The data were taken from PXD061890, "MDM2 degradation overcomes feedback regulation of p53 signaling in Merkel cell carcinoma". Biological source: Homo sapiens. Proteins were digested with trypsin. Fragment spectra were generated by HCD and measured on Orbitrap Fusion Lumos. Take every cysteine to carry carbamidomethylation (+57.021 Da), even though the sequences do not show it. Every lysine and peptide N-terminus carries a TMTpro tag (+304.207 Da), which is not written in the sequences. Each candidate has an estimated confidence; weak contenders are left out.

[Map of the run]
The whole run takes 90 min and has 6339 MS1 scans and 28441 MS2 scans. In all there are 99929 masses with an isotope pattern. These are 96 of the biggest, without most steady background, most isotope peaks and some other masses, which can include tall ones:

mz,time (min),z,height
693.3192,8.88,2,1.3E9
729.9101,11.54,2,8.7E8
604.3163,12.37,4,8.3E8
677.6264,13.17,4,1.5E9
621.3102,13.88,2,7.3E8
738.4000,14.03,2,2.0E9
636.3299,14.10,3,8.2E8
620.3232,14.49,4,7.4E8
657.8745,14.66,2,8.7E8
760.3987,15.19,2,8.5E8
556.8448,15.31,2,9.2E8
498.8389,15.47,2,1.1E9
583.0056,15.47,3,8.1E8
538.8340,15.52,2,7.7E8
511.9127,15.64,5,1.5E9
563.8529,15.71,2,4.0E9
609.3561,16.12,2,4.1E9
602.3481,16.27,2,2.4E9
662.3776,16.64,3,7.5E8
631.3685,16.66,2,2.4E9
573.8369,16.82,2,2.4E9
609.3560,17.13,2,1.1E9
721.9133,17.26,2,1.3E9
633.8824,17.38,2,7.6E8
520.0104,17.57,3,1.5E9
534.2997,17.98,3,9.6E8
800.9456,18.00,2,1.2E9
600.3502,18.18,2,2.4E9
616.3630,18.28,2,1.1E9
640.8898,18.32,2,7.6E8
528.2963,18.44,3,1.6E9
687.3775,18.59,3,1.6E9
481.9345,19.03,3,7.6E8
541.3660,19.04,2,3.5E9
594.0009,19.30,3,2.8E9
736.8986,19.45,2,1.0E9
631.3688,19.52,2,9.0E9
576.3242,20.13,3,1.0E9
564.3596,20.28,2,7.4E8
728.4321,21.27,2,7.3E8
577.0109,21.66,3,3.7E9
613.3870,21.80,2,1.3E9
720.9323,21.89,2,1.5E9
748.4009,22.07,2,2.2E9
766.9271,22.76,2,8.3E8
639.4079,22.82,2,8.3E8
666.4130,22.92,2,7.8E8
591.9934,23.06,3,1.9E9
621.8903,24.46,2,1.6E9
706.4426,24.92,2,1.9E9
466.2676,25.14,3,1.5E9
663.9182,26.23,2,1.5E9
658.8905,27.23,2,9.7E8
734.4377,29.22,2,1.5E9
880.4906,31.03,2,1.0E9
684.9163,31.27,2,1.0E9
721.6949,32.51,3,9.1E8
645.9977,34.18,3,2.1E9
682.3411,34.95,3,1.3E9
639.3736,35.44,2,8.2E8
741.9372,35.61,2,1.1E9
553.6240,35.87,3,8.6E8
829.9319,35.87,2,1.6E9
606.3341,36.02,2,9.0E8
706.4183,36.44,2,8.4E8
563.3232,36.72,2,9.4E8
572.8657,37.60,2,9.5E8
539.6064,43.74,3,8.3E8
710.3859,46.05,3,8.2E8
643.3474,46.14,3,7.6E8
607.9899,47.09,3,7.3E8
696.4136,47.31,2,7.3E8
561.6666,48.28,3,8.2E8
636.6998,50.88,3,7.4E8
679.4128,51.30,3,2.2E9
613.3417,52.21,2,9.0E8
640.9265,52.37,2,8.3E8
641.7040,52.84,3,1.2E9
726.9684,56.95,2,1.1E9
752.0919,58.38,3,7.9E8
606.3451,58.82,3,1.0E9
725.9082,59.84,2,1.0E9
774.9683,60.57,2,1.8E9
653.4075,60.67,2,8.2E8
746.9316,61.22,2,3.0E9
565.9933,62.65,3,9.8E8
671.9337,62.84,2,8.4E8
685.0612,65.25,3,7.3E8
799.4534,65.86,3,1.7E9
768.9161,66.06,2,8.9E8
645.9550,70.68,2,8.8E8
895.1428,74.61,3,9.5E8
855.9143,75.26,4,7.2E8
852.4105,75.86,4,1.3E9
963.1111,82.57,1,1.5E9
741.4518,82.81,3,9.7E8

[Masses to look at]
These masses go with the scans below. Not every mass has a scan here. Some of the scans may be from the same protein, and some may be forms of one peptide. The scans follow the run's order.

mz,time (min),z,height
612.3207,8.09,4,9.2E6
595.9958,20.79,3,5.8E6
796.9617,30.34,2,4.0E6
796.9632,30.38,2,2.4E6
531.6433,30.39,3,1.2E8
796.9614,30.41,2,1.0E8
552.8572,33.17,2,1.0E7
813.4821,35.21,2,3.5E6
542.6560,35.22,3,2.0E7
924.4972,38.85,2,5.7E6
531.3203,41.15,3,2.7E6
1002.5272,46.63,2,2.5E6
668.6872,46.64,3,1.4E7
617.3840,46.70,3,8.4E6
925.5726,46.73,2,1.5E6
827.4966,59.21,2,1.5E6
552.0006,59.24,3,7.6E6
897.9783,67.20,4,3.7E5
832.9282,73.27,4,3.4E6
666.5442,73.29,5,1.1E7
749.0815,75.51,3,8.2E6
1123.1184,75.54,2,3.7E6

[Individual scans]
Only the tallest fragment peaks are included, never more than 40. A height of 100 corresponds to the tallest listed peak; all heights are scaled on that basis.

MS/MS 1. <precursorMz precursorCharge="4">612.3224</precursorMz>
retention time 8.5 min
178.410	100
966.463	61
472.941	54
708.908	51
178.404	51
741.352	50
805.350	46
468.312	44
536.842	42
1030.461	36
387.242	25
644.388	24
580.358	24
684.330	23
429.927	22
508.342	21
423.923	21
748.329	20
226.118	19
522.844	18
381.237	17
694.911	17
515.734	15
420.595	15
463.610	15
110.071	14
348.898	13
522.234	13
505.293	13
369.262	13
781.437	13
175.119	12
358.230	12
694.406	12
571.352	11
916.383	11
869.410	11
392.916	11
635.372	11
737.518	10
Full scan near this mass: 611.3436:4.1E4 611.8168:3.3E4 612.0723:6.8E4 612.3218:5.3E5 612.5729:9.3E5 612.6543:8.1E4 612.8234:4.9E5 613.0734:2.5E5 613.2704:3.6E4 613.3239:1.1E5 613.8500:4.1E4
Fragment annotation: 110.071 immonium H, 175.119 y1, 226.118 internal PQ, 358.230 b4³⁺, 369.262 b1²⁺, 387.242 b5³⁺, 429.927 b6³⁺, 468.312 b3²⁺, 472.941 b7³⁺, 505.293 b8³⁺, 515.734 y9²⁺, 522.234 y4, 536.842 b4²⁺, 571.352 b5-H2O²⁺, 580.358 b5²⁺, 644.388 b6²⁺, 684.330 y6-CH4SO, 708.908 b7²⁺, 737.518 b1, 741.352 y7-CH4SO, 748.329 y6, 805.350 y7, 869.410 y8-CH4SO, 916.383 y8-NH3, 966.463 y9-CH4SO, 1030.461 y9
Sequence: KPTHSQEPQGPEAM[+15.9949]ER (0.99)
From: DNA-directed RNA polymerase I subunit RPA1 (POLR1A, O95602)

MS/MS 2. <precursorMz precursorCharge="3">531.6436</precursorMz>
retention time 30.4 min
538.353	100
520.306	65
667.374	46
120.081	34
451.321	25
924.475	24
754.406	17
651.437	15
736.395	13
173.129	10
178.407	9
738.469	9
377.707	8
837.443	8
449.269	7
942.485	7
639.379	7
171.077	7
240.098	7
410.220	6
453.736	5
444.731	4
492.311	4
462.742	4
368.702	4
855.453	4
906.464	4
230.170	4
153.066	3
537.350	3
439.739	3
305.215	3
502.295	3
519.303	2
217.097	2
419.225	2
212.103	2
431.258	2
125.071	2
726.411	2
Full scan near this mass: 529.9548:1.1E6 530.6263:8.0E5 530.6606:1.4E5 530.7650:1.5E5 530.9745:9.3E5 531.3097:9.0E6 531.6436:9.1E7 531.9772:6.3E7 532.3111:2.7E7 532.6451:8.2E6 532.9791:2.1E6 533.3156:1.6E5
Fragment annotation: 120.081 immonium F, 305.215 tag ion, 431.258 b2-H2O, 449.269 b2, 451.321 y1, 492.311 a3, 502.295 b3-H2O, 520.306 b3, 538.353 y2, 639.379 a4, 651.437 y3, 667.374 b4, 726.411 a5, 736.395 b5-H2O, 738.469 y4, 754.406 b5, 837.443 b6-H2O, 855.453 b6, 924.475 b7-H2O, 942.485 b7
Sequence: GSAFSTSISK (0.99)
From: Phenylalanine--tRNA ligase alpha subunit (FARSA, Q9Y285)

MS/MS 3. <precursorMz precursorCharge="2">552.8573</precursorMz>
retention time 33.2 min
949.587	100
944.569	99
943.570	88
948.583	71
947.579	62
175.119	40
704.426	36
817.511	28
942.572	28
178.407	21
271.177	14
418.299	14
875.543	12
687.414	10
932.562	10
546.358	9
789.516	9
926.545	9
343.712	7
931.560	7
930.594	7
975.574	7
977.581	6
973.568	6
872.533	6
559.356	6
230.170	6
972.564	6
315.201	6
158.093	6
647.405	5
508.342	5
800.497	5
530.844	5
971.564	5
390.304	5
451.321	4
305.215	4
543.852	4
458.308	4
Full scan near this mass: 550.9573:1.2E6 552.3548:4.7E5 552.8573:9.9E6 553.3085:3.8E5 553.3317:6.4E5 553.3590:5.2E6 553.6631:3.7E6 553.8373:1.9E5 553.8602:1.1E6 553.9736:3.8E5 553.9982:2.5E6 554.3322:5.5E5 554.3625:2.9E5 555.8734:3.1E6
Fragment annotation: 158.093 y1-NH3, 175.119 y1, 271.177 y2-NH3, 305.215 tag ion, 390.304 a1, 418.299 b1, 458.308 y4, 543.852 parent-H2O²⁺, 546.358 b2, 559.356 y5, 647.405 b3, 687.414 y6, 704.426 b4, 789.516 a5, 817.511 b5, 930.594 b6
Sequence: LQTGILR (0.99)
From: Polyphosphoinositide phosphatase (FIG4, Q92562)

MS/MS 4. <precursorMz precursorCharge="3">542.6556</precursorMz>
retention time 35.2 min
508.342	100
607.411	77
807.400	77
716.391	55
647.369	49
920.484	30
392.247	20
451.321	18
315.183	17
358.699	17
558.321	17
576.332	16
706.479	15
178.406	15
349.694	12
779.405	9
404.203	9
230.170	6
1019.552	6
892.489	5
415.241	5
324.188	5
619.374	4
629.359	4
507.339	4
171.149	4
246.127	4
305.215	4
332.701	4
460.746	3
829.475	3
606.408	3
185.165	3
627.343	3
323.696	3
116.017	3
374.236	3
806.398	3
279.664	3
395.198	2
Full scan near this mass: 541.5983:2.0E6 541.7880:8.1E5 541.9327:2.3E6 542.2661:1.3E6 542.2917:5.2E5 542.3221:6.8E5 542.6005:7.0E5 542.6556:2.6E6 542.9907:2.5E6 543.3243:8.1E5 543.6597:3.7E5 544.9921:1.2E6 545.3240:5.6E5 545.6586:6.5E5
Fragment annotation: 305.215 tag ion, 392.247 b1, 451.321 y1, 508.342 y2, 558.321 b3-H2O, 576.332 b3, 607.411 y3, 619.374 a4, 629.359 b4-H2O, 647.369 b4, 706.479 y4, 779.405 a5, 807.400 b5, 892.489 a6, 920.484 b6, 1019.552 b7
Sequence: SPSACLVVGK (0.99)
From: DNA-directed RNA polymerase I subunit RPA1 (POLR1A, O95602)

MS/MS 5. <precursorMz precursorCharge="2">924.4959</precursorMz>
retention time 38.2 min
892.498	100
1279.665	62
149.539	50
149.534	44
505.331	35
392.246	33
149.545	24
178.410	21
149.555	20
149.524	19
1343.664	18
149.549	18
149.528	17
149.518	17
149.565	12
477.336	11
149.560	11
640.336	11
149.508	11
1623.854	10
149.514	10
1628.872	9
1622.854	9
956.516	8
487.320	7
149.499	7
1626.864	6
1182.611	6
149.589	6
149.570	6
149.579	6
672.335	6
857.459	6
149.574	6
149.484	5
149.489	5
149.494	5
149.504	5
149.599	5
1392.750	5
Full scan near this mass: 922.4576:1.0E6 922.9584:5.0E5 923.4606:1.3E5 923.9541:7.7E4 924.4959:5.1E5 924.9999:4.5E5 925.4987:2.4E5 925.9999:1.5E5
Fragment annotation: 392.246 b1, 477.336 a2, 487.320 b2-H2O, 505.331 b2, 640.336 y12-CH4SO²⁺, 672.335 y12²⁺, 892.498 parent-CH4SO²⁺, 956.516 y9-CH4SO, 1182.611 y11-CH4SO, 1279.665 y12-CH4SO, 1343.664 y12, 1392.750 y13-CH4SO
Sequence: SIPPEGLAQSELM[+15.9949]R (0.60)
From: Phenylalanine--tRNA ligase alpha subunit (FARSA, Q9Y285), if the peptide is right

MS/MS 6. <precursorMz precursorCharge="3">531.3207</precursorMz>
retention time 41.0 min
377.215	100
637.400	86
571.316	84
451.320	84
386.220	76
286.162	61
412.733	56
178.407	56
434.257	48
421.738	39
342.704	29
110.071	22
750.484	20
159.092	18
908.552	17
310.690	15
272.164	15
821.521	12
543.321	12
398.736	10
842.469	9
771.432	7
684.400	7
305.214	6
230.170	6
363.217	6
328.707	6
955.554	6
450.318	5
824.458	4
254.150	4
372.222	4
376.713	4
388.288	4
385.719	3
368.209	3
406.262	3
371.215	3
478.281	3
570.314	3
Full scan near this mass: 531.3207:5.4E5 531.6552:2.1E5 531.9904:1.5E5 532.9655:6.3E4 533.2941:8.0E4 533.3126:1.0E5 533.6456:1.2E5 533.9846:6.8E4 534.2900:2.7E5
Fragment annotation: 110.071 immonium H, 159.092 immonium W, 286.162 b2²⁺, 305.214 tag ion, 310.690 y2-NH3²⁺, 342.704 b3²⁺, 377.215 b4-H2O²⁺, 386.220 b4²⁺, 406.262 a1, 412.733 b5-H2O²⁺, 421.738 b5²⁺, 434.257 b1, 451.320 y1, 478.281 b6²⁺, 543.321 a2, 571.316 b2, 637.400 y2, 684.400 b3, 750.484 y3, 771.432 b4, 821.521 y4, 824.458 b5-H2O, 842.469 b5, 908.552 y5, 955.554 b6
Sequence: EHLSALWK (0.99)
From: DNA-directed RNA polymerase I subunit RPA1 (POLR1A, O95602)

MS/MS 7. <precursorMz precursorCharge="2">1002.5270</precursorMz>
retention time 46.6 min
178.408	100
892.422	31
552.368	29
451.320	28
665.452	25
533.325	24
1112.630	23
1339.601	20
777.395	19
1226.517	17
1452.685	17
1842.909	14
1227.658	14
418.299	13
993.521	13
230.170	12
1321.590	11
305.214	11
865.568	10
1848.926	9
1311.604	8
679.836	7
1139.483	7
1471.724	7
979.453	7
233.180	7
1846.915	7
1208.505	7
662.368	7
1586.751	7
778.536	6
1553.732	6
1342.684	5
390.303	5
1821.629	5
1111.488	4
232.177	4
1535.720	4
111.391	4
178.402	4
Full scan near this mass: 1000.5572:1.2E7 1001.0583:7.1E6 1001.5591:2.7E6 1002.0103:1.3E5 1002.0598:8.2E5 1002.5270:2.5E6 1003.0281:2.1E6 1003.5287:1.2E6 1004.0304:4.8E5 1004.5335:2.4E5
Fragment annotation: 305.214 tag ion, 390.303 a1, 418.299 b1, 451.320 y1, 533.325 b2, 552.368 y2, 662.368 b3, 665.452 y3, 777.395 b4, 778.536 y4, 865.568 y5, 892.422 b5, 979.453 b6, 993.521 parent-H2O²⁺, 1111.488 a7, 1112.630 y7, 1139.483 b7, 1208.505 b8-H2O, 1226.517 b8, 1227.658 y8, 1311.604 a9, 1321.590 b9-H2O, 1339.601 b9, 1342.684 y9, 1452.685 b10, 1471.724 y10, 1535.720 b11-H2O, 1553.732 b11, 1586.751 y11
Sequence: LDEDDSCSLLTK (0.99)
From: Claspin (CLSPN, Q9HAW4)

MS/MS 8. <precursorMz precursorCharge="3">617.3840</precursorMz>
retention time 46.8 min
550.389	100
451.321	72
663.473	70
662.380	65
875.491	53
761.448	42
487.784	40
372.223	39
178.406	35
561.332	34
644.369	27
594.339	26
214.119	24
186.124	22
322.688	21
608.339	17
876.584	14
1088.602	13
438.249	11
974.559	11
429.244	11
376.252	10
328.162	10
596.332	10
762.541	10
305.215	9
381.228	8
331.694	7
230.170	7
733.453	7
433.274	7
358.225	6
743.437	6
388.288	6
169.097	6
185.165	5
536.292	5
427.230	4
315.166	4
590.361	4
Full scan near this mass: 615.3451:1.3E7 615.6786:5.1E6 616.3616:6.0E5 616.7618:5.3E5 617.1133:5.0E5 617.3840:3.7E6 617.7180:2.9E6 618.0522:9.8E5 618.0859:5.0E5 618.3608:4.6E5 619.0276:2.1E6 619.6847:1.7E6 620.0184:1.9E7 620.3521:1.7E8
Fragment annotation: 186.124 internal VN-CO, 214.119 internal VN, 305.215 tag ion, 315.166 internal TVN, 328.162 internal NVN, 376.252 b1, 427.230 internal VNVN, 433.274 b2, 451.321 y1, 550.389 y2, 561.332 b3, 644.369 b4-H2O, 662.380 b4, 663.473 y3, 733.453 a5, 743.437 b5-H2O, 761.448 b5, 762.541 y4, 875.491 b6, 876.584 y5, 974.559 b7, 1088.602 b8
Sequence: AGQTVNVNVIVK (0.99)
From: Claspin (CLSPN, Q9HAW4)

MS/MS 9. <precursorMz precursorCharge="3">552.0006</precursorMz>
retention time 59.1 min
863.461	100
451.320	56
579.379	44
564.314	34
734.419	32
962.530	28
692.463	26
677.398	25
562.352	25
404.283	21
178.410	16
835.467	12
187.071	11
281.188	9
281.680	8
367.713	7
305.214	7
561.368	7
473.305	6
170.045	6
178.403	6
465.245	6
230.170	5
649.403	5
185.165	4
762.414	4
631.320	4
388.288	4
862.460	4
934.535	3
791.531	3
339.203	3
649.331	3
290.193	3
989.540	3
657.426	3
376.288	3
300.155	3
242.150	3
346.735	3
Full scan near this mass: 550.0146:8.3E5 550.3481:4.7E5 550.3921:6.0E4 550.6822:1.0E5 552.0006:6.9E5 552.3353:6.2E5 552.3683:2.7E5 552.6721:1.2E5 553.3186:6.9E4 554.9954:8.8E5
Fragment annotation: 187.071 internal GE, 242.150 internal LQ, 281.680 y2-NH3²⁺, 290.193 y2²⁺, 300.155 internal LGE, 305.214 tag ion, 346.735 y3²⁺, 376.288 a1, 404.283 b1, 451.320 y1, 561.368 y2-H2O, 562.352 y2-NH3, 564.314 b2, 579.379 y2, 649.403 a3, 677.398 b3, 692.463 y3, 734.419 b4, 791.531 y4, 835.467 a5, 863.461 b5, 934.535 a6, 962.530 b6
Sequence: VCLGEVLQK (0.99)
From: DNA-directed RNA polymerase I subunit RPA1 (POLR1A, O95602)

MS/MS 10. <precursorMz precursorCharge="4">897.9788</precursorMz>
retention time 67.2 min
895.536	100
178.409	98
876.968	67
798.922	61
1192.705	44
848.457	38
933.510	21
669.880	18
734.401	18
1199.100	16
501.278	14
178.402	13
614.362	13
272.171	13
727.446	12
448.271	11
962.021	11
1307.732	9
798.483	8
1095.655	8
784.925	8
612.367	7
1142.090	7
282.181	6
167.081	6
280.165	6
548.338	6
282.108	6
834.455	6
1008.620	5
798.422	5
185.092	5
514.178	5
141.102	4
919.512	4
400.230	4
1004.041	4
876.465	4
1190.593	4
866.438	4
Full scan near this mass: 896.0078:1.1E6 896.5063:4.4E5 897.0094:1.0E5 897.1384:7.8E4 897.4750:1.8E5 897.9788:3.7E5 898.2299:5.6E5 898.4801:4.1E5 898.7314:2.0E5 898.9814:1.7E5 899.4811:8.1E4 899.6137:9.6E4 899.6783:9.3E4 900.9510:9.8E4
Fragment annotation: 167.081 internal PS-H2O, 185.092 internal PS, 272.171 y2, 282.181 internal LPA, 400.230 y3, 448.271 y8²⁺, 501.278 y4, 548.338 b4²⁺, 612.367 b5²⁺, 614.362 y5, 669.880 b6²⁺, 727.446 y6, 734.401 b7²⁺, 798.483 y7, 798.922 b8²⁺, 848.457 b9²⁺, 876.968 b10²⁺, 895.536 y8, 933.510 b11²⁺, 962.021 b12²⁺, 1008.620 y9, 1190.593 b16-NH3²⁺, 1192.705 y11, 1199.100 b16²⁺, 1307.732 y12
Sequence: KTQEQDEEVGLGTEEDPSLPALLTQPR (0.99)
From: DNA-directed RNA polymerase I subunit RPA1 (POLR1A, O95602)

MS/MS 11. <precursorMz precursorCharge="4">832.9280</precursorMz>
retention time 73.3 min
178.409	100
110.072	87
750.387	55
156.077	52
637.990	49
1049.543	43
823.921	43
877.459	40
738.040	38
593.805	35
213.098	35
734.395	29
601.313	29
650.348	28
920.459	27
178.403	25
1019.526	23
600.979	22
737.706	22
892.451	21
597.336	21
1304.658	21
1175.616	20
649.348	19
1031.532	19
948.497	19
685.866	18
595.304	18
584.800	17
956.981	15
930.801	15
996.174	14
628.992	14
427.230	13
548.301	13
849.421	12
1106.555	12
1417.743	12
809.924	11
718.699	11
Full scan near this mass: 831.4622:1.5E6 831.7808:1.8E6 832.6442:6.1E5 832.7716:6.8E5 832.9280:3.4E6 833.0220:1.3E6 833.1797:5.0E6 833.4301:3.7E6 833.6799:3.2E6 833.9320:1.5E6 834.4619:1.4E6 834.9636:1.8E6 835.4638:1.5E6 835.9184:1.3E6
Fragment annotation: 110.072 immonium H, 156.077 y1, 213.098 y2, 427.230 y4, 548.301 b2, 584.800 b8-H2O²⁺, 593.805 b8²⁺, 595.304 b13³⁺, 597.336 y6, 637.990 b14³⁺, 649.348 b3, 650.348 b9²⁺, 685.866 b10²⁺, 718.699 b16³⁺, 734.395 y7, 737.706 b17³⁺, 738.040 b17³⁺ iso1, 750.387 b11²⁺, 823.921 b12²⁺, 849.421 y8, 877.459 b5, 892.451 b13²⁺, 920.459 y9, 948.497 b6, 1019.526 y10, 1031.532 b7-H2O, 1049.543 b7, 1175.616 y12, 1304.658 y13, 1417.743 y14
Sequence: NETLDATHLAEFHQIEGVVADHGLTLGH (0.99)
From: Phenylalanine--tRNA ligase alpha subunit (FARSA, Q9Y285)

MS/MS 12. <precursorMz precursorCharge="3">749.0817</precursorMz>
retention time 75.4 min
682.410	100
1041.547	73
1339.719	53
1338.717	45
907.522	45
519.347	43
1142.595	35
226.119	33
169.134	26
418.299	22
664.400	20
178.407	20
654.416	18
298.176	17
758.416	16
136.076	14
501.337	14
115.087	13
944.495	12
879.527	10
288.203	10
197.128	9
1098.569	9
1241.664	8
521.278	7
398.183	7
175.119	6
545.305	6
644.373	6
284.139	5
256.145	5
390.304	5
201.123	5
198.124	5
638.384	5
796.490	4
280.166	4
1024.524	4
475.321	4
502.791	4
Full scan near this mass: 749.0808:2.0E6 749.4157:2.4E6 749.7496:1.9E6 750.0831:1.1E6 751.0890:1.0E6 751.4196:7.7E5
Fragment annotation: 136.076 immonium Y, 169.134 internal PV-CO, 175.119 y1, 197.128 internal PV, 198.124 internal PQ-CO, 201.123 internal VT, 226.119 internal PQ, 256.145 internal PW-CO, 280.166 internal PVT-H2O, 284.139 internal PW, 288.203 y2, 298.176 internal PVT, 390.304 a1, 398.183 internal PWN, 418.299 b1, 501.337 b2-H2O, 519.347 b2, 521.278 y8²⁺, 545.305 y4, 644.373 y5, 654.416 a3, 664.400 b3-H2O, 682.410 b3, 758.416 y6, 879.527 a5, 907.522 b5, 944.495 y7, 1024.524 y8-NH3, 1041.547 y8, 1142.595 y9, 1241.664 y10, 1338.717 y11, 1339.719 y11 iso1
Sequence: LTYPQPVTPWNVQELR (0.99)
From: DNA-directed RNA polymerase I subunit RPA1 (POLR1A, O95602)

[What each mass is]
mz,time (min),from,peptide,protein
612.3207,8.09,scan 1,KPTHSQEPQGPEAM[+15.9949]ER,POLR1A
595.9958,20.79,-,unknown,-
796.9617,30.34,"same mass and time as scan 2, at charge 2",GSAFSTSISK,FARSA
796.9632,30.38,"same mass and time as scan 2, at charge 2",GSAFSTSISK,FARSA
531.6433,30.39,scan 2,GSAFSTSISK,FARSA
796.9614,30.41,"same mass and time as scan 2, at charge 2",GSAFSTSISK,FARSA
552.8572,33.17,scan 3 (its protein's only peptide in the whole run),LQTGILR,FIG4 (rests on one peptide)
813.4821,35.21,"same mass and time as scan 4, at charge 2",SPSACLVVGK,POLR1A
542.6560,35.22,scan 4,SPSACLVVGK,POLR1A
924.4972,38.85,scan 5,SIPPEGLAQSELM[+15.9949]R (uncertain),"FARSA, if the peptide is right"
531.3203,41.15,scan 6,EHLSALWK,POLR1A
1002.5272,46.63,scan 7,LDEDDSCSLLTK,CLSPN
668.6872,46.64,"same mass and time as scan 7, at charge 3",LDEDDSCSLLTK,CLSPN
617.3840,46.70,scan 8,AGQTVNVNVIVK,CLSPN
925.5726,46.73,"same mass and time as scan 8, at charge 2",AGQTVNVNVIVK,CLSPN
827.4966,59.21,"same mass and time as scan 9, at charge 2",VCLGEVLQK,POLR1A
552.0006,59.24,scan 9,VCLGEVLQK,POLR1A
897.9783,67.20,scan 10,KTQEQDEEVGLGTEEDPSLPALLTQPR,POLR1A
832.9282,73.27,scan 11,NETLDATHLAEFHQIEGVVADHGLTLGH,FARSA
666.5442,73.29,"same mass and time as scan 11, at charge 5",NETLDATHLAEFHQIEGVVADHGLTLGH,FARSA
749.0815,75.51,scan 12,LTYPQPVTPWNVQELR,POLR1A
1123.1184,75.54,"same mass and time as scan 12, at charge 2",LTYPQPVTPWNVQELR,POLR1A

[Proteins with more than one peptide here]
- Scans 1, 4, 6, 9, 10 and 12: 6 peptides of DNA-directed RNA polymerase I subunit RPA1 (POLR1A, O95602). These scans cover residues 263-270, 466-481, 1288-1296, 1458-1500 and 1695-1704 of its 1720 residues.
- Scans 2 and 11: 2 peptides of Phenylalanine--tRNA ligase alpha subunit (FARSA, Q9Y285). These scans cover residues 178-187 and 359-386 of its 508 residues. Scan 5 may belong here too.
- Scans 7 and 8: 2 peptides of Claspin (CLSPN, Q9HAW4). These scans cover residues 547-558 and 757-768 of its 1339 residues.